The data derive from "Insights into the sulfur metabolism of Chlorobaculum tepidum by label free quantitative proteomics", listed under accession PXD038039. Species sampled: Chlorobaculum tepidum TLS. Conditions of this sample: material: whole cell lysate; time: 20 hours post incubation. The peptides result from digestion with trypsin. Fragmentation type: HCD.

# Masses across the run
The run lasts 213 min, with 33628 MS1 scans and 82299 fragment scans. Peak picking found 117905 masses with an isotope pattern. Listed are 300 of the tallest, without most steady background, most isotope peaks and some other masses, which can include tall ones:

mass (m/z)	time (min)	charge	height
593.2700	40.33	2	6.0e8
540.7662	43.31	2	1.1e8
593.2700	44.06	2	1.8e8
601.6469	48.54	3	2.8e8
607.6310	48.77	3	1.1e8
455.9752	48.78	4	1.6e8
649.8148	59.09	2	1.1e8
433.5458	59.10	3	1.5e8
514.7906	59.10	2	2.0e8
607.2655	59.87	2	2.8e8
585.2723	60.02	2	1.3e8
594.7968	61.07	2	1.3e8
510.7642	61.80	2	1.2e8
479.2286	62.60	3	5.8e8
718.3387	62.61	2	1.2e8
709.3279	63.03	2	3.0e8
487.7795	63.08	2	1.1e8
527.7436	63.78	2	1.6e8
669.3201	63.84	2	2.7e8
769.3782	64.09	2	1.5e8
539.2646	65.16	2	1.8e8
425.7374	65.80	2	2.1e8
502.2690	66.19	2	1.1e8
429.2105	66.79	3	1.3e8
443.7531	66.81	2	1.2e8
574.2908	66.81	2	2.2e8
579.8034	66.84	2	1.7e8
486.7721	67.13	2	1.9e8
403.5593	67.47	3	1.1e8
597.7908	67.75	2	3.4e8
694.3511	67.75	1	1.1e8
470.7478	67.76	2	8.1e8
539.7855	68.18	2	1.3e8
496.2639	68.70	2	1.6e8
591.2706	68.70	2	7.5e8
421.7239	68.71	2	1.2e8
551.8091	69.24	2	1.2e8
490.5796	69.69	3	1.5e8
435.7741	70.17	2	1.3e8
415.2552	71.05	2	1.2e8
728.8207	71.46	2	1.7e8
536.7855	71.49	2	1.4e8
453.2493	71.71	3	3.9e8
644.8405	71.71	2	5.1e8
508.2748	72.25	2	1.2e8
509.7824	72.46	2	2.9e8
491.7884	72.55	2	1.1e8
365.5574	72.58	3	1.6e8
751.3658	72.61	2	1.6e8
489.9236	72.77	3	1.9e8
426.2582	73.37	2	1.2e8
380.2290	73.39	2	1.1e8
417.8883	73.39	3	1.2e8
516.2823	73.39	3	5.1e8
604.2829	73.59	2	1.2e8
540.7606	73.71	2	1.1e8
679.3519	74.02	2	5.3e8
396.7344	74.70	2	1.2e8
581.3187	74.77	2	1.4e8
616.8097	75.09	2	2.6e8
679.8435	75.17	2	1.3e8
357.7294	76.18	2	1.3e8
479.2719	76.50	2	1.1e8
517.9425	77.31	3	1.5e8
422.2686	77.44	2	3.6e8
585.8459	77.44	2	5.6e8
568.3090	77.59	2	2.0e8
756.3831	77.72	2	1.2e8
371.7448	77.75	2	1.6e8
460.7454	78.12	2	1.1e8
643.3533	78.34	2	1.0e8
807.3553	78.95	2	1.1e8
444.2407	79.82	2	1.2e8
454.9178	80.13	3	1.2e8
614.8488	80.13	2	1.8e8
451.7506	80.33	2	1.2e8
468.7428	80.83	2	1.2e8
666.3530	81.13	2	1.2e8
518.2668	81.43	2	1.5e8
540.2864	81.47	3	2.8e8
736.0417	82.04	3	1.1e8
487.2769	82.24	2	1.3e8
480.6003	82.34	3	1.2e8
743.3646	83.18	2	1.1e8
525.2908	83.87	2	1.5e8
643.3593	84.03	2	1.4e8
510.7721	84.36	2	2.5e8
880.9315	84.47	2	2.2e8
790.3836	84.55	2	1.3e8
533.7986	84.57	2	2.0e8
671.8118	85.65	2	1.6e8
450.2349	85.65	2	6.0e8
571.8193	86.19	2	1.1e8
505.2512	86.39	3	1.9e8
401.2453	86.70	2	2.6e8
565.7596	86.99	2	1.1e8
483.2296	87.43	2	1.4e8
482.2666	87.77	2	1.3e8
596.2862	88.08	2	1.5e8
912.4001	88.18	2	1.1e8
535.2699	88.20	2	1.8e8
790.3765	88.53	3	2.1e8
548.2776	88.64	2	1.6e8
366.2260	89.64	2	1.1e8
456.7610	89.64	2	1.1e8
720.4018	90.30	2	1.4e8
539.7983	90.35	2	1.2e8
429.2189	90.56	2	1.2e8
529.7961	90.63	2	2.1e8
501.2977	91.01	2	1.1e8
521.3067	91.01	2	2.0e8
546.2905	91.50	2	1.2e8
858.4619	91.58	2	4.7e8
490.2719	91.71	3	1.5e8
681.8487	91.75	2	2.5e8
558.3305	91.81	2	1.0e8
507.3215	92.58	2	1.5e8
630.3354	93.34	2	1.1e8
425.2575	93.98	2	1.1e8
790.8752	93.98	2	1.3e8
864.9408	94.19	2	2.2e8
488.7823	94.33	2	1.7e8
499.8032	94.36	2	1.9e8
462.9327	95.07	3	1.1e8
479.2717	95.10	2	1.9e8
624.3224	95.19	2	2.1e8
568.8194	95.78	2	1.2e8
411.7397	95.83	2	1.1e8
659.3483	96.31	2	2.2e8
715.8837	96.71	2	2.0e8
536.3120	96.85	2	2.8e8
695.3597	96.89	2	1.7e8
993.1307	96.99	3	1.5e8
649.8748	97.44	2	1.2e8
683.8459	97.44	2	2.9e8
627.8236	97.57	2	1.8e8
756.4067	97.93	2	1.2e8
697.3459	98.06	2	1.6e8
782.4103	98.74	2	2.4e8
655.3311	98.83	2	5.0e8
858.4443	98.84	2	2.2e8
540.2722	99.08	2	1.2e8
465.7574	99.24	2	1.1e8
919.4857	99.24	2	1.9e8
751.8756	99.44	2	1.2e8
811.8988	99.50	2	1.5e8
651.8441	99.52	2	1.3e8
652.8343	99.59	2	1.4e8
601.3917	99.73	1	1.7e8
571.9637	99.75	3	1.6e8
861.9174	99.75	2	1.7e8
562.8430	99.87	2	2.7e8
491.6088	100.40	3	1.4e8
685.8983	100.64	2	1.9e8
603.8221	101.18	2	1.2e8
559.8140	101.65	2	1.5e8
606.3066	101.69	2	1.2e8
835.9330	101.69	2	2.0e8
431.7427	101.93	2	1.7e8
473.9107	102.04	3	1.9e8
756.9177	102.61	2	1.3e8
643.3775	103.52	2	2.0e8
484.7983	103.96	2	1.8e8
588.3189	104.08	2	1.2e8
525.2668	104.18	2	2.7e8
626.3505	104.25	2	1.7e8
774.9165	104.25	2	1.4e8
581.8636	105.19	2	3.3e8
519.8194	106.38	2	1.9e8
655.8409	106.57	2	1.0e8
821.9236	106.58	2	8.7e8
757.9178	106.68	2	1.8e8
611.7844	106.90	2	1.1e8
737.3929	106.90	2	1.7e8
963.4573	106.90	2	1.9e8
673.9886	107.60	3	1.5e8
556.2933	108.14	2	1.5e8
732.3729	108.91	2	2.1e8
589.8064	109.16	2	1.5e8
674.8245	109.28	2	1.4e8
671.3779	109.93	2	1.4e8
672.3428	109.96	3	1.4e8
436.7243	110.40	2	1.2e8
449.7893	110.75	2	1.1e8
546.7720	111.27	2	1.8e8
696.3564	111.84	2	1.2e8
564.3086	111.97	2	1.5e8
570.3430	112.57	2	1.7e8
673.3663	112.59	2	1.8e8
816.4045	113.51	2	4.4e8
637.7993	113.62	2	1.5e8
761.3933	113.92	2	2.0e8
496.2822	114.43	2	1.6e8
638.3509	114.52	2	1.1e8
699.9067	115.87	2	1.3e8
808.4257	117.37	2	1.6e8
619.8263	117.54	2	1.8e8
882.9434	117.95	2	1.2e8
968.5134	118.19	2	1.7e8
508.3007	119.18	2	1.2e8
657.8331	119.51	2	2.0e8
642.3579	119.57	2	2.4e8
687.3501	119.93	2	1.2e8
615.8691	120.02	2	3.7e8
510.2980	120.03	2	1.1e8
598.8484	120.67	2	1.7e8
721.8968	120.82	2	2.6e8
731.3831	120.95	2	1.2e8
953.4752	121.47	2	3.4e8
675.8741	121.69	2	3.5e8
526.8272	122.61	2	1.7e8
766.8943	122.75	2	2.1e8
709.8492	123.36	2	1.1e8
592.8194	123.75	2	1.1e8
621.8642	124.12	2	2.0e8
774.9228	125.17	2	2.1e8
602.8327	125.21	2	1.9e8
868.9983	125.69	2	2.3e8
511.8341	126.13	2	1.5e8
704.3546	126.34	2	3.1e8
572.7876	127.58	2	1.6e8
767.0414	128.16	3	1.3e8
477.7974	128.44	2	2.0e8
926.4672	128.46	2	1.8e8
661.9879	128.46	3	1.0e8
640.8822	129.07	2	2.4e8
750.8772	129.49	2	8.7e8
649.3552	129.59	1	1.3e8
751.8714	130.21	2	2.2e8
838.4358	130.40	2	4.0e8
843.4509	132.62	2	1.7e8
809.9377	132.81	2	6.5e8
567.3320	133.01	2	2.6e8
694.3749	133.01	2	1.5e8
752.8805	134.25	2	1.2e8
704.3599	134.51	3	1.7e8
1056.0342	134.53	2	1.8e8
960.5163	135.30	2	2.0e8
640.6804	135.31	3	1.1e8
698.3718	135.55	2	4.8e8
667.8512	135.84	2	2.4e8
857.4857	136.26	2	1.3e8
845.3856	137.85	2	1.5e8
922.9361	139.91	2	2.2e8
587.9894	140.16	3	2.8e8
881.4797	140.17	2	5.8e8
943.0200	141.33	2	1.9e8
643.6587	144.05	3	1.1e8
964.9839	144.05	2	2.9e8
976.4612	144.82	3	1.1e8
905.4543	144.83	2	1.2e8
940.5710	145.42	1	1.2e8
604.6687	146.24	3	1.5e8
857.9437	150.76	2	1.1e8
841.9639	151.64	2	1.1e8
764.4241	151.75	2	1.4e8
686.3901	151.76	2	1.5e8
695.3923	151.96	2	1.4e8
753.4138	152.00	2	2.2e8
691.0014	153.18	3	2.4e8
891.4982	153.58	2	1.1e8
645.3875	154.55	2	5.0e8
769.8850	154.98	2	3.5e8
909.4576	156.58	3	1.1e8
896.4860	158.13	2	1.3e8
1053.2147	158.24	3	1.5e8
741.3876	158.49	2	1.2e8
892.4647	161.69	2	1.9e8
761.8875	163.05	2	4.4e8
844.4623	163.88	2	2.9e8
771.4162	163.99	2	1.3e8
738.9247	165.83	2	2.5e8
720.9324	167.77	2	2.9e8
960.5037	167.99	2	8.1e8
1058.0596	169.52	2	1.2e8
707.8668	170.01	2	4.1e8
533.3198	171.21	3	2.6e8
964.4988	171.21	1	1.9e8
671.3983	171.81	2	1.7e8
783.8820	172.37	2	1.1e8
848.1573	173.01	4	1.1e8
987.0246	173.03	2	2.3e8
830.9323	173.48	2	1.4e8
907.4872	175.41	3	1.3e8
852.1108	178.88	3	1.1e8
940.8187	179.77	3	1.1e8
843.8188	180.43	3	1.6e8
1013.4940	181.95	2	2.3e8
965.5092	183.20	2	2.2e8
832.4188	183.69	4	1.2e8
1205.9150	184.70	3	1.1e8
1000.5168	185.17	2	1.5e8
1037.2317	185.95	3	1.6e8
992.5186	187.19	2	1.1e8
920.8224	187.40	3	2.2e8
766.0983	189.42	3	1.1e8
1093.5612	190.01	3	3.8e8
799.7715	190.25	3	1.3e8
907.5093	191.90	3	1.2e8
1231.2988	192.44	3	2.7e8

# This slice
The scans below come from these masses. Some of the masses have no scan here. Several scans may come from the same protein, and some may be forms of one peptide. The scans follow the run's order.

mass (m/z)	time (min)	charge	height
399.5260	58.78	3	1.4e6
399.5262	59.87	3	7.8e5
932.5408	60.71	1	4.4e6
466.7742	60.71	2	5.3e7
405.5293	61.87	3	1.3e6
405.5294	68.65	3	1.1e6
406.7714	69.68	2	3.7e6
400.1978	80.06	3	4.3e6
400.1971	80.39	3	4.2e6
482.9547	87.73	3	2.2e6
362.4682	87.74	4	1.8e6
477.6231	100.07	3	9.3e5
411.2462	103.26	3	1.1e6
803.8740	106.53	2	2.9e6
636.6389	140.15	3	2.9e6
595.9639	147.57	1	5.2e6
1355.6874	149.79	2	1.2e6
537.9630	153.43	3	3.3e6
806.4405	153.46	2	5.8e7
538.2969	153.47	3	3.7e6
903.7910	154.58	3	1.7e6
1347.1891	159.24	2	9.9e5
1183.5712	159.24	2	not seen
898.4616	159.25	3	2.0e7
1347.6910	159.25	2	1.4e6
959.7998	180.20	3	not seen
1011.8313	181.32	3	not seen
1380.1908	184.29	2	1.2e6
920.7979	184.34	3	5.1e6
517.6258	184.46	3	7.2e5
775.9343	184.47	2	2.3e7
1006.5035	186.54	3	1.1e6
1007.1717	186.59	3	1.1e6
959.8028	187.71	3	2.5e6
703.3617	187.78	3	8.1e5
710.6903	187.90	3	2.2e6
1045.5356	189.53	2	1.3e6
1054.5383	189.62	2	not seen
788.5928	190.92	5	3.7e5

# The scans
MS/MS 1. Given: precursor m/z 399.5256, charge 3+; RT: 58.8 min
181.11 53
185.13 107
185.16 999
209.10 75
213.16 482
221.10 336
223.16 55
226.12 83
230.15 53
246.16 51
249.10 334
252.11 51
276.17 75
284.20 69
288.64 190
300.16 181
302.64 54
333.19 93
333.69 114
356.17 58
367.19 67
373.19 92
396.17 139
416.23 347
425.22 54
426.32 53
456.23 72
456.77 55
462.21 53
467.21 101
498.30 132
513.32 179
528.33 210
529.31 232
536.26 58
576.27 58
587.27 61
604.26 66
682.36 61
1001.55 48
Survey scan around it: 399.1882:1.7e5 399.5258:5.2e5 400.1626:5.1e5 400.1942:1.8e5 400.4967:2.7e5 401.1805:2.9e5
Possible identities: no reliable match

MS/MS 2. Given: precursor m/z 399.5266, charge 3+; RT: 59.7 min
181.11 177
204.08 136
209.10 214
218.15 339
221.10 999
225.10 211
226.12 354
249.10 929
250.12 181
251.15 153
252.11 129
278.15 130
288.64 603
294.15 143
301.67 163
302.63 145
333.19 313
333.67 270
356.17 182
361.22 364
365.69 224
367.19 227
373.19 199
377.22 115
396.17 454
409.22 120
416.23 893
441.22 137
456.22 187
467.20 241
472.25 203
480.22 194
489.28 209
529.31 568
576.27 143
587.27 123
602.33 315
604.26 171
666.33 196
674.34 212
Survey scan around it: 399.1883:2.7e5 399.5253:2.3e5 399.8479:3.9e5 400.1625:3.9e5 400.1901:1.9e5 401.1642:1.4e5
Possible identities: unknown

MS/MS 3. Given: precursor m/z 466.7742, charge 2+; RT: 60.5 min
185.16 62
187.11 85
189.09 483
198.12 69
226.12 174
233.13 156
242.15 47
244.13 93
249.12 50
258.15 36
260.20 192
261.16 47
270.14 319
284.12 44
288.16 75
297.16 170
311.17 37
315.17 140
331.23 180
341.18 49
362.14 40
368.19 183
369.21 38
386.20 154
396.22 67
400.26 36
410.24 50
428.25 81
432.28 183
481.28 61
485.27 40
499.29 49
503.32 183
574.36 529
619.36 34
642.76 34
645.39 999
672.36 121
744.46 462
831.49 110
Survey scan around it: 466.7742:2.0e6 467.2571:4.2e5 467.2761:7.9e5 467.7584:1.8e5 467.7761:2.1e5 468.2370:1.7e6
Possible identities: {"TSVAAATALK": "99%"}
Source protein: arsenite-transporting ATPase (CT0980, Q8KDR5)
What each peak is: 645.39 [y7+], 574.36 [y6+], 189.09 [b2+], 744.46 [y8+], 270.14 [b3-H2O+], 260.20 [y2+], 432.28 [y4+], 503.32 [y5+], 331.23 [y3+], 226.12 [internal AAT-H2O], 315.17 [internal AAAT], 831.49 [y9+], 244.13 [internal AAT], 187.11 [internal SV], 288.16 [b3+], 341.18 [b4-H2O+], 242.15 [internal VAA], 258.15 [internal SVA]

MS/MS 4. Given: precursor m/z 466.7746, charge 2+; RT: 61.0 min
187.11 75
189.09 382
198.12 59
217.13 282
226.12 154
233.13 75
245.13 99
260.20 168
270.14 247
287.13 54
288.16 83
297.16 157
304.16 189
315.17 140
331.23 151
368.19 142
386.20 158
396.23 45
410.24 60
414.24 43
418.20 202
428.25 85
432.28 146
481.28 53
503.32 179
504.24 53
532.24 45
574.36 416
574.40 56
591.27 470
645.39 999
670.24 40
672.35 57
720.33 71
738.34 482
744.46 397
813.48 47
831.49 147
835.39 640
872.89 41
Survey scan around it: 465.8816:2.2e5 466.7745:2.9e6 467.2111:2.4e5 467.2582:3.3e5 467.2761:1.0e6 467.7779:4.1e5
Same precursor as scan 3. The peaks in common include scan 3's y2+, y3+, y4+, y5+, y6+, y7+, y8+ and y9+.
Possible identities: {"TSVAAATALK": "99%"}
Source protein: arsenite-transporting ATPase (CT0980, Q8KDR5)
What each peak is: 645.39 [y7+], 574.36 [y6+], 744.46 [y8+], 189.09 [b2+], 270.14 [b3-H2O+], 503.32 [y5+], 260.20 [y2+], 331.23 [y3+], 831.49 [y9+], 432.28 [y4+], 315.17 [internal AAAT], 288.16 [b3+], 187.11 [internal SV], 813.48 [y9-H2O+]

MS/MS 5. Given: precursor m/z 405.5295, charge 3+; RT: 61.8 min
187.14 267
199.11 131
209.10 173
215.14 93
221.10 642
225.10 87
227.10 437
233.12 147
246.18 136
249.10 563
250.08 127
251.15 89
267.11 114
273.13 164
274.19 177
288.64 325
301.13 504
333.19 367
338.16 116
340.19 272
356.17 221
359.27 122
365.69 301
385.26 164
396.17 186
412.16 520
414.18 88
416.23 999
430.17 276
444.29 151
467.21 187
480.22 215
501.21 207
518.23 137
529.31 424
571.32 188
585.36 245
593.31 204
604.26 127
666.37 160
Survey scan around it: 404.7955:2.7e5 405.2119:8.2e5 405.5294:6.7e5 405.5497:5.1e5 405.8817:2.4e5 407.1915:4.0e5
Possible identities: {"EHFAHLM[Oxidation]ASR": "99%"}
Source protein: arsenite-transporting ATPase (CT0980, Q8KDR5)
What each peak is: 416.23 [y4-CH4SO+], 249.10 [b2-H2O+], 529.31 [y5-CH4SO+], 333.19 [y3+], 365.69 [y6++], 356.17 [internal HFA], 480.22 [y4+], 593.31 [y5+], 467.21 [b4-H2O+], 396.17 [b3-H2O+], 666.37 [y6-CH4SO+], 604.26 [b5-H2O+], 267.11 [b2+], 414.18 [b3+]

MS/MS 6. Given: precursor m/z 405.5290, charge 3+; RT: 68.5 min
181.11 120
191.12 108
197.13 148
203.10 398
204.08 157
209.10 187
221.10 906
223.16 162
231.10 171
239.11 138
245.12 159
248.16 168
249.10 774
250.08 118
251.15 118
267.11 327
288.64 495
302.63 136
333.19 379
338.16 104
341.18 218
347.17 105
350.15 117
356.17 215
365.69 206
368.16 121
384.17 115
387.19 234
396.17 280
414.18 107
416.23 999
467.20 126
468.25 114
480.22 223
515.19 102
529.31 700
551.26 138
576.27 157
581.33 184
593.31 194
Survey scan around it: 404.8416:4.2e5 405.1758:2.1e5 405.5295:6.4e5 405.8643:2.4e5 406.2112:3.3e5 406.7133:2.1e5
The same precursor as scan 5, but 7 min later. Recurring here: scan 5's b2+, b3+, y3+, y4+, y5+ and y6++.
Possible identities: {"EHFAHLM[Oxidation]ASR": "99%"}
Source protein: arsenite-transporting ATPase (CT0980, Q8KDR5)
What each peak is: 416.23 [y4-CH4SO+], 249.10 [b2-H2O+], 529.31 [y5-CH4SO+], 333.19 [y3+], 267.11 [b2+], 396.17 [b3-H2O+], 480.22 [y4+], 356.17 [internal HFA], 365.69 [y6++], 593.31 [y5+], 245.12 [y2-NH3+], 239.11 [a2+], 302.63 [b5-H2O++], 467.20 [b4-H2O+], 414.18 [b3+]
Likely co-fragmented peptide: TEHM[Oxidation]FFGGDR/3 at m/z 404.84, with 231.10 [b2+], 347.17 [y3+], 368.16 [b3+], 515.19 [b4+], 551.26 [y5+]

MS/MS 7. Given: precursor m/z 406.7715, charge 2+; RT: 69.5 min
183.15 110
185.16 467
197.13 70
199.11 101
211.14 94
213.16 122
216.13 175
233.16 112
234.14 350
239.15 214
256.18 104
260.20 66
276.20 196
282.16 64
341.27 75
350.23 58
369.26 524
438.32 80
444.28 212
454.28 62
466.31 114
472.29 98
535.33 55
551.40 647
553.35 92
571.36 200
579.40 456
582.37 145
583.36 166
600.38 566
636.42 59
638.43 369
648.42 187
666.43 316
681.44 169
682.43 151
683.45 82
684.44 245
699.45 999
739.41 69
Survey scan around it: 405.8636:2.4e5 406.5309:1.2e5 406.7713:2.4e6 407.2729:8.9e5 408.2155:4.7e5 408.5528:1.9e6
Possible identities: {"VIRPLSK": "90%", "IVRPLSK": "10%"}
Two adjacent residues could be the other way round.
Source protein: arsenite-transporting ATPase (CT0980, Q8KDR5)
What each peak is (best match): 551.40 [a5+], 600.38 [y5+], 369.26 [b3+], 185.16 [a2+], 579.40 [b5+], 638.43 [a6+], 234.14 [y2+], 666.43 [b6+], 444.28 [y4+], 648.42 [b6-H2O+], 216.13 [y2-H2O+], 583.36 [y5-NH3+], 582.37 [y5-H2O+], 213.16 [b2+], 466.31 [b4+], 183.15 [internal PL-CO], 211.14 [internal PL], 438.32 [a4+], 341.27 [a3+], 454.28 [internal RPLS]

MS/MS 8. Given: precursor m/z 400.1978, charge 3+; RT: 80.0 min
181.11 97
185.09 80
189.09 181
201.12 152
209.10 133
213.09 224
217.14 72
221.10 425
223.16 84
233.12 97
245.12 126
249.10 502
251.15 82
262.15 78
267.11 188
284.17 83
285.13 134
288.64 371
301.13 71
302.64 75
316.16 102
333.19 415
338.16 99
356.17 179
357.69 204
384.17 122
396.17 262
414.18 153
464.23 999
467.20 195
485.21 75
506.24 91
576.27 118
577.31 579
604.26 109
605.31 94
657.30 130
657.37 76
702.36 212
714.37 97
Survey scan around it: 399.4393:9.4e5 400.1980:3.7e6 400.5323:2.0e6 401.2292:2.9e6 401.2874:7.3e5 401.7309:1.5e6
Against scan 6, this peptide measures about 15.99 Da lighter. Recurring here: scan 6's b2+, b3+ and y3+. Moved by the same mass, divided by the ion's charge: that scan's y4+ to 464.23, y5+ to 577.31, y6++ to 357.69.
Possible identities: {"EHFAHLMASR": "99%"}
Source protein: arsenite-transporting ATPase (CT0980, Q8KDR5)
What each peak is: 464.23 [y4+], 577.31 [y5+], 249.10 [b2-H2O+], 333.19 [y3+], 396.17 [b3-H2O+], 357.69 [y6++], 467.20 [b4-H2O+], 267.11 [b2+], 356.17 [internal HFA], 414.18 [b3+], 285.13 [internal HF], 209.10 [internal AH], 245.12 [y2-NH3+], 604.26 [b5-H2O+], 316.16 [y3-NH3+], 181.11 [internal AH-CO], 714.37 [y6+], 223.16 [internal HL-CO], 251.15 [internal HL], 262.15 [y2+], 302.64 [b5-H2O++], 485.21 [b4+]

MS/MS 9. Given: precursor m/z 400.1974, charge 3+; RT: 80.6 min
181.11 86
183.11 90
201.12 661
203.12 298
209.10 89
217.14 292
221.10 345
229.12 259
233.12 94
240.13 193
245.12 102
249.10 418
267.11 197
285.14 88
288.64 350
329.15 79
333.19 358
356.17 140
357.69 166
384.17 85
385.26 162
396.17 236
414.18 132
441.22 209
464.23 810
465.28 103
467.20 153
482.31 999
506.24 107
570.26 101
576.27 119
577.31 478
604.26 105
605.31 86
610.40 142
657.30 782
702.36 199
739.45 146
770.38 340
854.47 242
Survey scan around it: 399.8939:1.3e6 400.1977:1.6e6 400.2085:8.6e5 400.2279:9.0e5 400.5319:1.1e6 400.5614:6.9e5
Same precursor as scan 8. The peaks in common include scan 8's b2+, b3+, y3+, y4+, y5+ and y6++.
Possible identities: {"EHFAHLMASR": "99%"}
Source protein: arsenite-transporting ATPase (CT0980, Q8KDR5)
What each peak is: 464.23 [y4+], 577.31 [y5+], 249.10 [b2-H2O+], 333.19 [y3+], 396.17 [b3-H2O+], 267.11 [b2+], 357.69 [y6++], 467.20 [b4-H2O+], 356.17 [internal HFA], 414.18 [b3+], 604.26 [b5-H2O+], 245.12 [y2-NH3+]
Likely co-fragmented peptide: VMLDEKPPIR/3 at m/z 399.89, with 385.26 [y3+], 482.31 [y4+], 610.40 [y5+], 739.45 [y6+], 854.47 [y7+]

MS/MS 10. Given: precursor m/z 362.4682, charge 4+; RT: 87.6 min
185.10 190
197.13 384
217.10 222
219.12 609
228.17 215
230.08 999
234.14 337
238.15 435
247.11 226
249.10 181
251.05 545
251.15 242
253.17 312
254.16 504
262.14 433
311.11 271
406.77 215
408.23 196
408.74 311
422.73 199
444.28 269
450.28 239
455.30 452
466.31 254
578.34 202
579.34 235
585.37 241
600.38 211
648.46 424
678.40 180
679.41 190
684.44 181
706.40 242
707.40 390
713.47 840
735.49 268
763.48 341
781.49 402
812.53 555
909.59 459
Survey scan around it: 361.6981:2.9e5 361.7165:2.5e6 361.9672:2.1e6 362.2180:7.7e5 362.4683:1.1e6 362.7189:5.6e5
Against scan 7, the neutral mass is about 634.32 Da heavier. Recurring here: that scan's y2+, y4+ and y5+.
Possible identities: {"YM[Oxidation]VKPVIRPLSK": "99%"}
Source protein: arsenite-transporting ATPase (CT0980, Q8KDR5)
What each peak is: 713.47 [y6+], 812.53 [y7+], 909.59 [y8+], 455.30 [y8++], 234.14 [y2+], 311.11 [b2+], 444.28 [y4+], 466.31 [internal PVIR], 247.11 [b2-CH4SO+], 406.77 [y7++], 600.38 [y5+]

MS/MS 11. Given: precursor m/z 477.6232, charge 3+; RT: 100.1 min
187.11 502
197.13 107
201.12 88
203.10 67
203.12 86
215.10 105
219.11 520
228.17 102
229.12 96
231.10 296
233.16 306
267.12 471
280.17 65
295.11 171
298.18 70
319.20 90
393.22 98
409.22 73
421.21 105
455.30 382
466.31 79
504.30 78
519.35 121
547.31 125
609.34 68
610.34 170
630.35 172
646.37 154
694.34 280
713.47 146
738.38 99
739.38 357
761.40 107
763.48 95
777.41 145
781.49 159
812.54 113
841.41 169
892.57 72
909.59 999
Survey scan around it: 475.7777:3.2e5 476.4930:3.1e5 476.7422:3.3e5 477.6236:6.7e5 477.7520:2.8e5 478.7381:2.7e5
Against scan 10, this peptide measures about 16.00 Da lighter. The peaks in common include that scan's y6+, y7+, y8+ and y8++. Moved by the same mass: scan 10's b2+ to 295.11.
Possible identities: {"YMVKPVIRPLSK": "90%"}
Source protein: arsenite-transporting ATPase (CT0980, Q8KDR5)
What each peak is: 909.59 [y8+], 267.12 [a2+], 455.30 [y8++], 295.11 [b2+], 713.47 [y6+], 519.35 [y9++], 812.54 [y7+], 466.31 [internal PVIR], 892.57 [y8-NH3+], 298.18 [internal PLS], 280.17 [internal PLS-H2O]

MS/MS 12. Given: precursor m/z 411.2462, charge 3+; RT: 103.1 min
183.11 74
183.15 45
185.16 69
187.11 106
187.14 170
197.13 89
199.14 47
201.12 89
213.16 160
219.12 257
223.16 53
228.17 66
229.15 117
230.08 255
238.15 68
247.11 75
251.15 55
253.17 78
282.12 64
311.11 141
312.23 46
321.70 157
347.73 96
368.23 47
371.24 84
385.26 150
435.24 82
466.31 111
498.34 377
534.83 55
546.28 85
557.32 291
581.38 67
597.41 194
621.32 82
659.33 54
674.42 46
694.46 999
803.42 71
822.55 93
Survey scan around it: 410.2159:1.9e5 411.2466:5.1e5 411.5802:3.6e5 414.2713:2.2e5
Compared with scan 10, the neutral mass is about 215.13 Da lighter. Shared peaks include that scan's b2+. Shifted by that mass: that scan's y4+ to 229.15 (y2+ here), y5+ to 385.26 (y3+ here), y6+ to 498.34 (y4+ here), y7+ to 597.41 (y5+ here), y8+ to 694.46 (y6+ here).
Possible identities: {"YM[Oxidation]VKPVIRPL": "99%"}
Source protein: arsenite-transporting ATPase (CT0980, Q8KDR5)
What each peak is: 694.46 [y6+], 498.34 [y4+], 597.41 [y5+], 213.16 [internal VI], 385.26 [y3+], 311.11 [b2+], 229.15 [y2+], 466.31 [internal PVIR], 347.73 [y6++], 822.55 [y7+], 197.13 [internal PV], 247.11 [b2-CH4SO+], 185.16 [internal VI-CO], 228.17 [internal VK], 534.83 [y9++], 368.23 [y3-NH3+]

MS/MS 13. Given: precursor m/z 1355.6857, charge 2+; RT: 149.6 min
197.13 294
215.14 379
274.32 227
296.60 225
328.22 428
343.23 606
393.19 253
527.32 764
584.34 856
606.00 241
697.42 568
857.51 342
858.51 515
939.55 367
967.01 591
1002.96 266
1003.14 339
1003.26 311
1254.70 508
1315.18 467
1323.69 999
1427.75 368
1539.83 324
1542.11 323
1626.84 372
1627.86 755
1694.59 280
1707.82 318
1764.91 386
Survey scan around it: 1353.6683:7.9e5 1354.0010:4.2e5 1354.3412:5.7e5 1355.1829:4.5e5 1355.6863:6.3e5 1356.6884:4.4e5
Possible identities: {"TLIM[Oxidation]STDPAHSLGDSLDIELGPSPVK picked at isotope +1": "85%"}
Source protein: arsenite-transporting ATPase (CT0980, Q8KDR5)
What each peak is: 584.34 [y6+], 527.32 [y5+], 343.23 [y3+], 697.42 [y7+], 1254.70 [y12+], 328.22 [b3+], 215.14 [b2+], 939.55 [y9+], 1539.83 [y15+], 197.13 [b2-H2O+], 393.19 [internal PAHS]

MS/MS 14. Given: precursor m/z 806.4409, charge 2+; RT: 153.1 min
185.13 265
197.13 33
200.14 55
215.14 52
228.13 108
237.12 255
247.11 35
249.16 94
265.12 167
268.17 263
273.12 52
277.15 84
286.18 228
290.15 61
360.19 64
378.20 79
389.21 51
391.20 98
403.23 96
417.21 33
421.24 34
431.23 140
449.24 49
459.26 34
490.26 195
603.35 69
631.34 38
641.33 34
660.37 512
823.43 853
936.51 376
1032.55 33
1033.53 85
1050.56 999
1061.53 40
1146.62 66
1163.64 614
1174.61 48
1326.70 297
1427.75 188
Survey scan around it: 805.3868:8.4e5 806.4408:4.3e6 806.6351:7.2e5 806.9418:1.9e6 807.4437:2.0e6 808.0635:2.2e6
Possible identities: {"ALTYLNLYGITVDR": "99%"}
Source protein: arsenite-transporting ATPase (CT0980, Q8KDR5)
What each peak is: 1050.56 [y9+], 823.43 [y7+], 1163.64 [y10+], 660.37 [y6+], 936.51 [y8+], 1326.70 [y11+], 185.13 [b2+], 268.17 [b3-H2O+], 237.12 [internal TY-CO], 286.18 [b3+], 490.26 [y4+], 1427.75 [y12+], 265.12 [internal TY], 431.23 [b4-H2O+], 228.13 [internal LN], 391.20 [internal YLN], 249.16 [internal YL-CO], 1033.53 [y9-NH3+], 277.15 [internal YL], 378.20 [internal LTY], 603.35 [y5+], 1146.62 [y10-NH3+], 360.19 [internal LTY-H2O], 290.15 [y2+], 200.14 [internal LN-CO], 215.14 [internal LT], 273.12 [y2-NH3+], 389.21 [y3+], 449.24 [b4+], 247.11 [internal TY-H2O], 421.24 [a4+], 197.13 [internal LT-H2O], 1032.55 [y9-H2O+]

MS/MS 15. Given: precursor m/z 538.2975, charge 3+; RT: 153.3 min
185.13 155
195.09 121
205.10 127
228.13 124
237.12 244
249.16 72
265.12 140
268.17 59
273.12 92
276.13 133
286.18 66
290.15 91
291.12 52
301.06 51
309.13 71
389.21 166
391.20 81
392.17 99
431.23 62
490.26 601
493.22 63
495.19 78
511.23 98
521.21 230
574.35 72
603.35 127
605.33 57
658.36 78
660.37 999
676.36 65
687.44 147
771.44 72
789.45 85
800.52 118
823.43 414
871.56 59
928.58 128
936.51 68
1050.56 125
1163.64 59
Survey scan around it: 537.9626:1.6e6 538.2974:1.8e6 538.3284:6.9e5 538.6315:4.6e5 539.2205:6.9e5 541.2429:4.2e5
Possible identities: {"ALTYLNLYGITVDR picked at isotope +1": "99%"}
Source protein: arsenite-transporting ATPase (CT0980, Q8KDR5)
What each peak is: 660.37 [y6+], 490.26 [y4+], 823.43 [y7+], 237.12 [y4-NH3++], 389.21 [y3+], 185.13 [b2+], 265.12 [internal TY], 603.35 [y5+], 1050.56 [y9+], 228.13 [internal LN], 273.12 [y2-NH3+], 290.15 [y2+], 789.45 [b7+], 391.20 [internal YLN], 658.36 [b6-H2O+], 771.44 [b7-H2O+], 936.51 [y8+], 286.18 [b3+], 676.36 [b6+], 431.23 [b4-H2O+], 1163.64 [y10+], 268.17 [b3-H2O+]

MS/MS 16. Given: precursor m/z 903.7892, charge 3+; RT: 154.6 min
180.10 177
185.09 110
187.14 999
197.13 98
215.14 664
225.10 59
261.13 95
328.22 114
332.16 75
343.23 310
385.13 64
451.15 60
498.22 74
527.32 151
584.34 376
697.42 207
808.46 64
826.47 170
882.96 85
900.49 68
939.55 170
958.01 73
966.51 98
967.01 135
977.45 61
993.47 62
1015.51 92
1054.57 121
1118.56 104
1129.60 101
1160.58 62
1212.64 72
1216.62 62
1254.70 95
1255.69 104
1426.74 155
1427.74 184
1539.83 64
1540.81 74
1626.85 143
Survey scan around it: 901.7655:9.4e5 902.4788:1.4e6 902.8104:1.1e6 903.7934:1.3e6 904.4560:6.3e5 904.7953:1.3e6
Possible identities: {"TLIM[Oxidation]STDPAHSLGDSLDIELGPSPVK": "99%"}
Source protein: arsenite-transporting ATPase (CT0980, Q8KDR5)
What each peak is: 187.14 [a2+], 215.14 [b2+], 584.34 [y6+], 343.23 [y3+], 697.42 [y7+], 1427.74 [y14+ iso1], 826.47 [y8+], 939.55 [y9+], 1426.74 [y14+], 527.32 [y5+], 1626.85 [y16+], 967.01 [y19++ iso1], 1054.57 [y10+], 328.22 [b3+], 185.09 [internal PS], 1255.69 [y12+ iso1], 197.13 [b2-H2O+], 966.51 [y19++], 1254.70 [y12+], 261.13 [internal IM[Oxidation]], 1015.51 [y20-NH3++], 1539.83 [y15+], 808.46 [y8-H2O+], 451.15 [internal M[Oxidation]STD], 225.10 [internal HS]

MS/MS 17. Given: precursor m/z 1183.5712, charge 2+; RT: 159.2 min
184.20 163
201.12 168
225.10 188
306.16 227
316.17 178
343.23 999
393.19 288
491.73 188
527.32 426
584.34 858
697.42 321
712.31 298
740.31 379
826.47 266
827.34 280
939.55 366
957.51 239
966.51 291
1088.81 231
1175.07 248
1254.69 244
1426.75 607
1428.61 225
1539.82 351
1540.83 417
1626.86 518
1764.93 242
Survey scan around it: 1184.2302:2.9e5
Compared with scan 16, the neutral mass is about 343.22 Da lighter. The peaks in common include that scan's y7+, y8+, y9+, y12+, y14+, y15+, y16+ and y19++.
Possible identities: {"MSTDPAHSLGDSLDIELGPSPVK": "90%"}
Source protein: arsenite-transporting ATPase (CT0980, Q8KDR5)
What each peak is: 343.23 [y3+], 584.34 [y6+], 1426.75 [y14+], 1626.86 [y16+], 527.32 [y5+], 1540.83 [y15+ iso1], 740.31 [b7+], 939.55 [y9+], 1539.82 [y15+], 697.42 [y7+], 712.31 [a7+], 966.51 [y19++], 393.19 [internal PAHS], 827.34 [b8+], 826.47 [y8+], 1175.07 [prec-NH3++], 1254.69 [y12+], 957.51 [y19-H2O++], 306.16 [internal PAH], 225.10 [internal HS], 201.12 [internal SL]

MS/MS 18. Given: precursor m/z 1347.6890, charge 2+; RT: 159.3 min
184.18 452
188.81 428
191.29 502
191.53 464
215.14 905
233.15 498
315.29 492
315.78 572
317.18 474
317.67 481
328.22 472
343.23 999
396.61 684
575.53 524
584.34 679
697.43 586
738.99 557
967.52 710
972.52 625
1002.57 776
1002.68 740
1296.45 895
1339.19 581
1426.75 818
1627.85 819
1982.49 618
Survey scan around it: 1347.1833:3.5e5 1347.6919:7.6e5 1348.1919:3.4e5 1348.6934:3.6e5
Possible identities: {"TLIMSTDPAHSLGDSLDIELGPSPVK picked at isotope +1": "60%"}
Source protein: arsenite-transporting ATPase (CT0980, Q8KDR5), if the peptide is right
What each peak is: 343.23 [y3+], 215.14 [b2+], 1426.75 [y14+], 584.34 [y6+], 697.43 [y7+], 328.22 [b3+]

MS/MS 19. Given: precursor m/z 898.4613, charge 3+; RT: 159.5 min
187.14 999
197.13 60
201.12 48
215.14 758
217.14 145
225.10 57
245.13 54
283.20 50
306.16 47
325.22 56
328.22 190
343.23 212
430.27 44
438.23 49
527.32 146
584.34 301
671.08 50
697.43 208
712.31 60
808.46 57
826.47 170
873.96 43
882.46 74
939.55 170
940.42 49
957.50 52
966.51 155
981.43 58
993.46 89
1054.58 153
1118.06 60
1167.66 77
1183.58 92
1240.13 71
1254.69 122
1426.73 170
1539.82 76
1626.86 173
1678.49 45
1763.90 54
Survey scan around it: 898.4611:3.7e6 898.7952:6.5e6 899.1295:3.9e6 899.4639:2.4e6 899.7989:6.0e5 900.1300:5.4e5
Compared with scan 16, this peptide measures about 15.98 Da lighter. The peaks in common include that scan's y8+, y9+, y10+, y12+, y14+, y15+, y16+ and y19++.
Possible identities: {"TLIMSTDPAHSLGDSLDIELGPSPVK": "99%"}
Source protein: arsenite-transporting ATPase (CT0980, Q8KDR5)
What each peak is: 187.14 [a2+], 215.14 [b2+], 584.34 [y6+], 343.23 [y3+], 697.43 [y7+], 328.22 [b3+], 1626.86 [y16+], 826.47 [y8+], 939.55 [y9+], 1426.73 [y14+], 966.51 [y19++], 1054.58 [y10+], 527.32 [y5+], 217.14 [internal IM-CO], 1254.69 [y12+], 1183.58 [y23++], 1167.66 [y11+], 1539.82 [y15+], 882.46 [y17++], 1240.13 [y24++], 197.13 [b2-H2O+], 1118.06 [y22++], 808.46 [y8-H2O+], 225.10 [internal HS], 325.22 [y3-H2O+], 245.13 [internal IM], 1763.90 [y17+], 957.50 [y19-H2O++], 201.12 [internal SL], 306.16 [internal PAH], 430.27 [y4+]

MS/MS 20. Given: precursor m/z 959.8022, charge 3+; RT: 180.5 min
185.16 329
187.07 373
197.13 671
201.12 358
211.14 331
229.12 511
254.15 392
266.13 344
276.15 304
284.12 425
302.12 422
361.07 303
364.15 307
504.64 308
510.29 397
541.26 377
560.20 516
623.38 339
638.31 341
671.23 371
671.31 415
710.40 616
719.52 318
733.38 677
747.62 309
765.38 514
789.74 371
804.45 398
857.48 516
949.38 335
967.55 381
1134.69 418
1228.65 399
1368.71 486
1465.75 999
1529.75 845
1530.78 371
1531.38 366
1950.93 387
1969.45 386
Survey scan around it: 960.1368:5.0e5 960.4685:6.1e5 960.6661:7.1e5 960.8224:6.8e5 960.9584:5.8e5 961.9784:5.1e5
Possible identities: {"GIEGVYAEEMGVLPGM[Oxidation]EELFSLSYIK": "60%"}
Source protein: arsenite-transporting ATPase (CT0980, Q8KDR5), if the peptide is right
What each peak is: 1465.75 [y13-CH4SO+], 1529.75 [y13+], 733.38 [y13-CH4SO++], 710.40 [y6+], 560.20 [internal PGM[Oxidation]EE], 857.48 [y7+], 765.38 [y13++], 1368.71 [y12-CH4SO+], 302.12 [internal PGM[Oxidation]], 1228.65 [y10+], 510.29 [y4+], 623.38 [y5+], 364.15 [internal YAE]

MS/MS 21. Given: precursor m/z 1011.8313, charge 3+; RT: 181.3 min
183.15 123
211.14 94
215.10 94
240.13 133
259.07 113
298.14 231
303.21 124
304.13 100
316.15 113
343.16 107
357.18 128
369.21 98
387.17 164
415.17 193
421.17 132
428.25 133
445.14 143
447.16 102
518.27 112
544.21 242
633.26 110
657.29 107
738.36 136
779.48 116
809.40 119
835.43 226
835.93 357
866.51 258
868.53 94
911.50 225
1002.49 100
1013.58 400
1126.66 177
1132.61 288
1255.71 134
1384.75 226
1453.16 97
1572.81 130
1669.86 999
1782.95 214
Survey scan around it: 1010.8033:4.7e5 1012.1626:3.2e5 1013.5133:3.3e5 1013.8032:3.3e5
Possible identities: {"GIEGVYAEEM[Oxidation]GVLPGMEELFSLSYIKR": "90%"}
Source protein: arsenite-transporting ATPase (CT0980, Q8KDR5)
What each peak is: 1669.86 [y14+], 1013.58 [y8+], 835.93 [y14++ iso1], 866.51 [y7+], 544.21 [internal PGMEE], 835.43 [y14++], 1384.75 [y11+], 1782.95 [y15+], 415.17 [internal PGME], 1126.66 [y9+], 1255.71 [y10+], 1572.81 [y13+], 357.18 [b4+], 303.21 [y2+], 183.15 [internal LP-CO], 779.48 [y6+], 657.29 [internal PGMEEL], 304.13 [internal M[Oxidation]GV], 211.14 [internal LP]

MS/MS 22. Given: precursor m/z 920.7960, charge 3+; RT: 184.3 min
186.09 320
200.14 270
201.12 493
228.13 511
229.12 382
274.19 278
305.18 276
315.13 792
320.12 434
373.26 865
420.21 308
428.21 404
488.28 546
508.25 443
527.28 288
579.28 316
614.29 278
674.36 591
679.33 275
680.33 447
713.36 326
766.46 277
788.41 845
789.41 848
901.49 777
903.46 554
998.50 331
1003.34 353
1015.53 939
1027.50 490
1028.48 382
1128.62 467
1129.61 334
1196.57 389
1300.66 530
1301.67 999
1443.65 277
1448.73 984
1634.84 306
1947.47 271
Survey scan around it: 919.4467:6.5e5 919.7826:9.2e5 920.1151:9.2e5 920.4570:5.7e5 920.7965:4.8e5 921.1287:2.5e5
Possible identities: {"VAENLWGQEVSVFGDLNLNWDVVR picked at isotope +1": "45%"}
Source protein: arsenite-transporting ATPase (CT0980, Q8KDR5), if the peptide is right
What each peak is: 1301.67 [y11+ iso1], 1015.53 [y8+], 373.26 [y3+], 789.41 [y6+ iso1], 788.41 [y6+], 315.13 [internal AEN], 901.49 [y7+], 674.36 [y5+], 488.28 [y4+], 1300.66 [y11+], 1027.50 [b9+], 1128.62 [y9+], 320.12 [internal FGD], 428.21 [internal AENL], 1196.57 [b11-NH3+], 998.50 [y8-NH3+], 713.36 [b6+], 527.28 [b5+], 274.19 [y2+]

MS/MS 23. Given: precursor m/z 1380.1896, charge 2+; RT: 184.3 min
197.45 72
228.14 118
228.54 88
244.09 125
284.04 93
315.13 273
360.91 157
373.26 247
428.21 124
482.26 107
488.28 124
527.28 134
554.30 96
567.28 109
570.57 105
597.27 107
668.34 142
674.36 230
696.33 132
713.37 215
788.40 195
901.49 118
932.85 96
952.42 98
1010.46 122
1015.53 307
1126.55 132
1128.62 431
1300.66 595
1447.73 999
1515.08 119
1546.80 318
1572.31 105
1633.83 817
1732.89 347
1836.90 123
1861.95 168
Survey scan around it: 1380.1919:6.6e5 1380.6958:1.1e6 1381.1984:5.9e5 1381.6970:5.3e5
Possible identities: {"VAENLWGQEVSVFGDLNLNWDVVR": "99%"}
Source protein: arsenite-transporting ATPase (CT0980, Q8KDR5)
What each peak is: 1447.73 [y12+], 1633.83 [y14+], 1300.66 [y11+], 1128.62 [y9+], 1732.89 [y15+], 1546.80 [y13+], 1015.53 [y8+], 315.13 [internal AEN], 373.26 [y3+], 674.36 [y5+], 713.37 [b6+], 788.40 [y6+], 1861.95 [y16+], 527.28 [b5+], 696.33 [b6-NH3+], 1126.55 [b10+], 244.09 [internal EN], 488.28 [y4+], 428.21 [internal AENL], 1010.46 [b9-NH3+], 901.49 [y7+], 228.14 [internal NL]

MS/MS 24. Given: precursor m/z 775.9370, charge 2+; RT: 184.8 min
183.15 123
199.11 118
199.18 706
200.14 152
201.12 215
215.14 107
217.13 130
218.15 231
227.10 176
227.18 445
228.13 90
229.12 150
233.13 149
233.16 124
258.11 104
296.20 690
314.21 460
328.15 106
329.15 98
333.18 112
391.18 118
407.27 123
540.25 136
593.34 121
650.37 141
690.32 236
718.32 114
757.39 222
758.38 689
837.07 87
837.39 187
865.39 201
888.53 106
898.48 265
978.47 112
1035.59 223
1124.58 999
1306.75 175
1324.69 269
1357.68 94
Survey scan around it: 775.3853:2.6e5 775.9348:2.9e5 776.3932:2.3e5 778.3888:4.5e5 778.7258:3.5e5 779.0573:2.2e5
Possible identities: {"LLSLPETFGWFIK": "99%"}
Source protein: arsenite-transporting ATPase (CT0980, Q8KDR5)
What each peak is: 1124.58 [y9+], 199.18 [a2+], 296.20 [b3-H2O+], 314.21 [b3+], 227.18 [b2+], 1324.69 [y11+], 898.48 [y7+], 201.12 [internal LS], 227.10 [internal PE], 650.37 [y5+], 407.27 [y3+], 593.34 [y4+], 391.18 [internal FGW], 199.11 [internal PE-CO], 718.32 [internal PETFGW], 328.15 [internal PET]

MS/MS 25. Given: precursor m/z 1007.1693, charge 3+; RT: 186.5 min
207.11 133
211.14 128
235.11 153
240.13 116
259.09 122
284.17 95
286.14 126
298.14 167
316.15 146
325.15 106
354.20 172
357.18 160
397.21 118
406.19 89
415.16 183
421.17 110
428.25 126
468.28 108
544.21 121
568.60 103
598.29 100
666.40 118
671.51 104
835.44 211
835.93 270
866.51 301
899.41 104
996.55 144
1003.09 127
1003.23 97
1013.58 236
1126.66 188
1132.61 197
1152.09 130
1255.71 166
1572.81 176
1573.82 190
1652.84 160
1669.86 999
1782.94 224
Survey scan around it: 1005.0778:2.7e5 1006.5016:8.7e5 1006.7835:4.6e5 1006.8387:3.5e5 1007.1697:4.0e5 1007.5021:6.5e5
Possible identities: {"GIEGVYAEEMGVLPGMEELFSLSYIKR picked at isotope +2": "90%"}
Source protein: arsenite-transporting ATPase (CT0980, Q8KDR5)
What each peak is: 1669.86 [y14+], 866.51 [y7+], 835.93 [y14++ iso1], 1013.58 [y8+], 1782.94 [y15+], 835.44 [y14++], 1573.82 [y13+ iso1], 1126.66 [y9+], 415.16 [internal PGME], 1572.81 [y13+], 1255.71 [y10+], 357.18 [b4+], 1652.84 [y14-NH3+], 235.11 [internal YA], 996.55 [y8-NH3+], 207.11 [internal YA-CO], 211.14 [internal LP], 286.14 [internal EGV], 259.09 [internal EE], 544.21 [internal PGMEE], 666.40 [y5+]

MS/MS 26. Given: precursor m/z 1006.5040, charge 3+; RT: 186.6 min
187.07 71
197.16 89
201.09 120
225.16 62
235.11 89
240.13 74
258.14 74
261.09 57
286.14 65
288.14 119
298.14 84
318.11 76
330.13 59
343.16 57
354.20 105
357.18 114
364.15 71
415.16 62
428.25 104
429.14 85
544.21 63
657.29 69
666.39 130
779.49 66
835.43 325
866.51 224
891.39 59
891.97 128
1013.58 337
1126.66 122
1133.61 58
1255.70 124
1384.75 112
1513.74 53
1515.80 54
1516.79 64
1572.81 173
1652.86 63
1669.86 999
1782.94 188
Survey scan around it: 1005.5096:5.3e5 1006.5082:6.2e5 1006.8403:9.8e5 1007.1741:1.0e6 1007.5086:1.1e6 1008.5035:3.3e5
Against scan 21, this peptide measures about 15.98 Da lighter. Shared peaks include that scan's y8+, y9+, y10+, y11+, y13+, y14+, y14++ and y15+.
Possible identities: {"GIEGVYAEEMGVLPGMEELFSLSYIKR": "90%"}
Source protein: arsenite-transporting ATPase (CT0980, Q8KDR5)
What each peak is: 1669.86 [y14+], 1013.58 [y8+], 835.43 [y14++], 866.51 [y7+], 1782.94 [y15+], 1572.81 [y13+], 666.39 [y5+], 891.97 [y15++], 1255.70 [y10+], 1126.66 [y9+], 201.09 [internal AE], 288.14 [internal MGV], 357.18 [b4+], 1384.75 [y11+], 235.11 [internal YA], 318.11 [internal EMG], 364.15 [internal YAE], 187.07 [internal EG], 657.29 [internal PGMEEL], 286.14 [internal EGV], 1516.79 [y12+ iso1], 544.21 [internal PGMEE], 415.16 [internal PGME], 330.13 [internal AEE], 261.09 [internal EM], 1515.80 [y12+]

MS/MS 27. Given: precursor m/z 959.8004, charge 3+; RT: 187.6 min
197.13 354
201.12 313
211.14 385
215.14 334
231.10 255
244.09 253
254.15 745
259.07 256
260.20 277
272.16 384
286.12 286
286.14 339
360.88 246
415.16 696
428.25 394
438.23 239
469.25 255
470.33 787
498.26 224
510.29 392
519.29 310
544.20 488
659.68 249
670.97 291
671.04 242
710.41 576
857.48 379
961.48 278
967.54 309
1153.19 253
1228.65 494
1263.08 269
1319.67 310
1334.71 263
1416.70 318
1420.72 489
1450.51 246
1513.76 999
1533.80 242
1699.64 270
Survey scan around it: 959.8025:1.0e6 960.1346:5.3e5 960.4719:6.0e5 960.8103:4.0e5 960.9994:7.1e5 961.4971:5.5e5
Compared with scan 21, the neutral mass is about 156.09 Da lighter. Moved by the same mass: scan 21's y7+ to 710.41 (y6+ here), y8+ to 857.48 (y7+ here), y11+ to 1228.65 (y10+ here), y13+ to 1416.70 (y12+ here), y14+ to 1513.76 (y13+ here).
Possible identities: {"GIEGVYAEEM[Oxidation]GVLPGMEELFSLSYIK": "90%"}
Source protein: arsenite-transporting ATPase (CT0980, Q8KDR5)
What each peak is: 1513.76 [y13+], 415.16 [internal PGME], 710.41 [y6+], 1228.65 [y10+], 544.20 [internal PGMEE], 510.29 [y4+], 272.16 [a3+], 857.48 [y7+], 286.14 [internal EGV], 1416.70 [y12+], 286.12 [internal PGM], 260.20 [y2+], 438.23 [b5-H2O+]

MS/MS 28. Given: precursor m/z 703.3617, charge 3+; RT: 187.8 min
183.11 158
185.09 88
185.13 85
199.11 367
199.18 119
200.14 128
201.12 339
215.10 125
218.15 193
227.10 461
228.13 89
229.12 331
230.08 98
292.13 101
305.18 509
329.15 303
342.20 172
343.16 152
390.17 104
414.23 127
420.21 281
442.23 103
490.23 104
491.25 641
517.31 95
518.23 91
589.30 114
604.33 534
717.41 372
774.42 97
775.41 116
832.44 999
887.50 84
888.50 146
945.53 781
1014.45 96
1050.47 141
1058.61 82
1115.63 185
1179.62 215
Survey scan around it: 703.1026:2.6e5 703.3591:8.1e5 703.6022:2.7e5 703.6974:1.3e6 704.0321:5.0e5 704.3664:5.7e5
Possible identities: {"VDNLFSSTEGIIDLLADGTK": "99%"}
Source protein: arsenite-transporting ATPase (CT0980, Q8KDR5)
What each peak is: 832.44 [y8+], 945.53 [y9+], 491.25 [y5+], 604.33 [y6+], 305.18 [y3+], 717.41 [y7+], 201.12 [internal ID-CO], 229.12 [internal ID], 329.15 [b3+], 420.21 [y4+], 1115.63 [y11+], 342.20 [internal IID], 343.16 [internal DNL], 1050.47 [b10+], 200.14 [internal NL-CO], 414.23 [a4+], 215.10 [b2+], 589.30 [b5+], 490.23 [internal DNLF], 442.23 [b4+], 230.08 [internal DN], 228.13 [internal NL], 185.13 [internal LA], 1058.61 [y10+]

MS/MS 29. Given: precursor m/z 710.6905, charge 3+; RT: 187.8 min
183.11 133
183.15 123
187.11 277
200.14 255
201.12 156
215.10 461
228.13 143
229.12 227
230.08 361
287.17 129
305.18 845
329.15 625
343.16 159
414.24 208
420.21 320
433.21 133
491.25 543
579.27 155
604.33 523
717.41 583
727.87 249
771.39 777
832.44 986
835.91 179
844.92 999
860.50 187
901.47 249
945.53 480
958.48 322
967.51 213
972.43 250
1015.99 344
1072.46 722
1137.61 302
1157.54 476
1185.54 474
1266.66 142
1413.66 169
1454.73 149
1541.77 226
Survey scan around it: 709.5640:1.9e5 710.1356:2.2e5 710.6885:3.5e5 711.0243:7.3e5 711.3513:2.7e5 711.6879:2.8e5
Against scan 28, the neutral mass is about 21.99 Da heavier. The peaks in common include that scan's b3+, y3+, y4+, y5+, y6+, y7+, y8+ and y9+. Shifted by that mass: that scan's b10+ to 1072.46.
Possible identities: {"VDNLFSSTEGIIDLLADGTK with a sodium ion in place of a proton (+21.982 Da); the site is not settled": "90%"}
Source protein: arsenite-transporting ATPase (CT0980, Q8KDR5)
What each peak is: 844.92 [y16++], 832.44 [y8+], 305.18 [y3+], 771.39 [y15++], 1072.46 [b10+], 329.15 [b3+], 717.41 [y7+], 491.25 [y5+], 604.33 [y6+], 945.53 [y9+], 1157.54 [a11+], 1185.54 [b11+], 215.10 [b2+], 230.08 [internal DN], 1015.99 [y19++], 958.48 [y18++], 420.21 [y4+], 187.11 [a2+], 200.14 [internal NL-CO], 901.47 [y17++], 727.87 [y14++], 229.12 [internal ID], 1541.77 [y15+], 835.91 [y16-H2O++], 1413.66 [b13+], 343.16 [internal DNL], 201.12 [internal ID-CO], 1454.73 [y14+], 228.13 [internal NL], 1266.66 [y12+], 287.17 [y3-H2O+]

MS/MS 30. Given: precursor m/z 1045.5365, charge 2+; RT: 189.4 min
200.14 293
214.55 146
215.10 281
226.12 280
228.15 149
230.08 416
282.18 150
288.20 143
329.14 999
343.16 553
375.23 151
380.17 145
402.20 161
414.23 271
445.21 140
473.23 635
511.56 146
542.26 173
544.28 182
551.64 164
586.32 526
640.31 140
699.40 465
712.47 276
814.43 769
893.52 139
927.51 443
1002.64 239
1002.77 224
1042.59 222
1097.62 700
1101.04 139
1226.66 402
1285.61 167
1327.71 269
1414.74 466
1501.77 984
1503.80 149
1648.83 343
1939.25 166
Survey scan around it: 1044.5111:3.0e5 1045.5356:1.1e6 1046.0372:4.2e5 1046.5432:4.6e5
Possible identities: {"VDNLFSSTEGIIDLLAD[Dehydrated]GTK": "45%", "VDNLFSSTEGIIDLLADGT[Dehydrated]K": "45%"}
Positional isomers that this scan does not fully resolve.
Source protein: arsenite-transporting ATPase (CT0980, Q8KDR5)
What each peak is (best match): 329.14 [b3+], 1501.77 [y15+], 814.43 [y8+], 1097.62 [y11+], 473.23 [y5+], 343.16 [internal DNL], 586.32 [y6+], 1414.74 [y14+], 699.40 [y7+], 927.51 [y9+], 230.08 [internal DN], 1226.66 [y12+], 1648.83 [y16+], 215.10 [b2+], 1327.71 [y13+], 402.20 [y4+]

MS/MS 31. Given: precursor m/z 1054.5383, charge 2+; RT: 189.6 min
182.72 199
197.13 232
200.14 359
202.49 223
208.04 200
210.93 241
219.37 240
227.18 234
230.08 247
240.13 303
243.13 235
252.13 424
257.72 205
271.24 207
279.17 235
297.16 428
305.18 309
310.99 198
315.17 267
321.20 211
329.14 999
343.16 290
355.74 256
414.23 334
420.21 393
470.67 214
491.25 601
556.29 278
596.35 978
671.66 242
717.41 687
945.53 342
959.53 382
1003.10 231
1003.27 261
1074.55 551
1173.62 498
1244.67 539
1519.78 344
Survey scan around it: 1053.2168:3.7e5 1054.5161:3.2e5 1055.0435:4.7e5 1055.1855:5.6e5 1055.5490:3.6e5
Same neutral mass as scan 28, in a different charge state, but 2 min later. The peaks in common include that scan's b3+, y3+, y4+, y5+, y7+ and y9+.
Possible identities: {"VDNLFSSTEGIIDLLADGTK": "90%"}
Source protein: arsenite-transporting ATPase (CT0980, Q8KDR5)
What each peak is: 329.14 [b3+], 717.41 [y7+], 491.25 [y5+], 1244.67 [y12+], 420.21 [y4+], 1519.78 [y15+], 945.53 [y9+], 305.18 [y3+], 343.16 [internal DNL]

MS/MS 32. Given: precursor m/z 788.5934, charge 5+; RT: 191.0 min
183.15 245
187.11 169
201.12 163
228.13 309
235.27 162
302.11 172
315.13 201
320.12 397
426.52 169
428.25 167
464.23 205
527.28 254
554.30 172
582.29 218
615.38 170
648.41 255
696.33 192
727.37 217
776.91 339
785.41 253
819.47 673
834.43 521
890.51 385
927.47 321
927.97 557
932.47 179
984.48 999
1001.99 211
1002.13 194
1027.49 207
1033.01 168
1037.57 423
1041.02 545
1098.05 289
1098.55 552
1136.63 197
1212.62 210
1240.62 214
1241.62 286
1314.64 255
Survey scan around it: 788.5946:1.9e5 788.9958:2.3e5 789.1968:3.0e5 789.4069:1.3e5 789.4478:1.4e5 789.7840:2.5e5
Possible identities: {"VAENLWGQEVSVFGDLNLNWDVVREHFAHLMASR": "90%"}
Source protein: arsenite-transporting ATPase (CT0980, Q8KDR5)
What each peak is: 984.48 [y16++], 927.97 [y15++ iso1], 1098.55 [y18++ iso1], 1041.02 [y17++], 834.43 [y14++], 320.12 [internal FGD], 776.91 [y13++], 927.47 [y15++], 228.13 [internal NL], 1098.05 [y18++], 527.28 [b5+], 785.41 [y7+], 727.37 [y12++], 1240.62 [y21++], 1027.49 [b9+], 464.23 [y4+], 315.13 [internal AEN], 696.33 [b6-NH3+], 932.47 [y8+], 302.11 [internal WD], 187.11 [internal VS]

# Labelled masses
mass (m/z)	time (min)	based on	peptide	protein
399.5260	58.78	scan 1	unknown	-
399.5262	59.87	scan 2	unknown	-
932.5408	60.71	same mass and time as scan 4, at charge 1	TSVAAATALK	arsenite-transporting ATPase (Q8KDR5)
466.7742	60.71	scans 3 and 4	TSVAAATALK	arsenite-transporting ATPase (Q8KDR5)
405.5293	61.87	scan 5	EHFAHLM[Oxidation]ASR	arsenite-transporting ATPase (Q8KDR5)
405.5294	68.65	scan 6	EHFAHLM[Oxidation]ASR	arsenite-transporting ATPase (Q8KDR5)
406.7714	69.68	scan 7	VIRPLSK	arsenite-transporting ATPase (Q8KDR5)
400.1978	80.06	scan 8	EHFAHLMASR	arsenite-transporting ATPase (Q8KDR5)
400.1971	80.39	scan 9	EHFAHLMASR	arsenite-transporting ATPase (Q8KDR5)
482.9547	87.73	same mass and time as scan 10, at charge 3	YM[Oxidation]VKPVIRPLSK	arsenite-transporting ATPase (Q8KDR5)
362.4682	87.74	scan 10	YM[Oxidation]VKPVIRPLSK	arsenite-transporting ATPase (Q8KDR5)
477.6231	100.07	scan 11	YMVKPVIRPLSK	arsenite-transporting ATPase (Q8KDR5)
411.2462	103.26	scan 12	YM[Oxidation]VKPVIRPL	arsenite-transporting ATPase (Q8KDR5)
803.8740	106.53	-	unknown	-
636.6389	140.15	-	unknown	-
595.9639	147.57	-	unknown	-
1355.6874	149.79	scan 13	TLIM[Oxidation]STDPAHSLGDSLDIELGPSPVK picked at isotope +1	arsenite-transporting ATPase (Q8KDR5)
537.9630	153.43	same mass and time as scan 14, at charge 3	ALTYLNLYGITVDR	arsenite-transporting ATPase (Q8KDR5)
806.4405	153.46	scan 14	ALTYLNLYGITVDR	arsenite-transporting ATPase (Q8KDR5)
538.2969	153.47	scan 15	ALTYLNLYGITVDR picked at isotope +1	arsenite-transporting ATPase (Q8KDR5)
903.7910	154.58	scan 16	TLIM[Oxidation]STDPAHSLGDSLDIELGPSPVK	arsenite-transporting ATPase (Q8KDR5)
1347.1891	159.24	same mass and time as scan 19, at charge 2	TLIMSTDPAHSLGDSLDIELGPSPVK	arsenite-transporting ATPase (Q8KDR5)
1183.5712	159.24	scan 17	MSTDPAHSLGDSLDIELGPSPVK	arsenite-transporting ATPase (Q8KDR5)
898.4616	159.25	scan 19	TLIMSTDPAHSLGDSLDIELGPSPVK	arsenite-transporting ATPase (Q8KDR5)
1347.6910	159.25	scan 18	TLIMSTDPAHSLGDSLDIELGPSPVK picked at isotope +1 (uncertain)	arsenite-transporting ATPase (Q8KDR5), if the peptide is right
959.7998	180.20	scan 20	GIEGVYAEEMGVLPGM[Oxidation]EELFSLSYIK (uncertain)	arsenite-transporting ATPase (Q8KDR5), if the peptide is right
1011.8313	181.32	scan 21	GIEGVYAEEM[Oxidation]GVLPGMEELFSLSYIKR	arsenite-transporting ATPase (Q8KDR5)
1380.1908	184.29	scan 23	VAENLWGQEVSVFGDLNLNWDVVR	arsenite-transporting ATPase (Q8KDR5)
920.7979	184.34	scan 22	VAENLWGQEVSVFGDLNLNWDVVR picked at isotope +1 (only a guess)	arsenite-transporting ATPase (Q8KDR5), if the peptide is right
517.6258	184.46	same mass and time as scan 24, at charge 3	LLSLPETFGWFIK	arsenite-transporting ATPase (Q8KDR5)
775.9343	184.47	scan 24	LLSLPETFGWFIK	arsenite-transporting ATPase (Q8KDR5)
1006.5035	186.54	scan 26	GIEGVYAEEMGVLPGMEELFSLSYIKR	arsenite-transporting ATPase (Q8KDR5)
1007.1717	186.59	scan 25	GIEGVYAEEMGVLPGMEELFSLSYIKR picked at isotope +2	arsenite-transporting ATPase (Q8KDR5)
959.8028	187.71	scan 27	GIEGVYAEEM[Oxidation]GVLPGMEELFSLSYIK	arsenite-transporting ATPase (Q8KDR5)
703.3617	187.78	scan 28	VDNLFSSTEGIIDLLADGTK	arsenite-transporting ATPase (Q8KDR5)
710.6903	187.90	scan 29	VDNLFSSTEGIIDLLADGTK + a sodium ion in place of a proton (+21.982 Da) (site open)	arsenite-transporting ATPase (Q8KDR5)
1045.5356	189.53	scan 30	VDNLFSSTEGIIDLLAD[Dehydrated]GTK (site uncertain)	arsenite-transporting ATPase (Q8KDR5)
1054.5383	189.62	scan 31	VDNLFSSTEGIIDLLADGTK	arsenite-transporting ATPase (Q8KDR5)
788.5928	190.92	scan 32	VAENLWGQEVSVFGDLNLNWDVVREHFAHLMASR	arsenite-transporting ATPase (Q8KDR5)

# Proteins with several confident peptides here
- Scans 3, 4, 5, 6, 7, 8, 9, 10, 11, 12, 13, 14, 15, 16, 17, 19, 21, 23, 24, 25, 26, 27, 28, 29, 30, 31 and 32: 14 peptides of arsenite-transporting ATPase (CT0980, Q8KDR5). These scans cover residues 15-24, 32-118, 142-154, 162-173, 191-210 and 230-243 of its 395 residues. Scans 18, 20 and 22 may belong here too.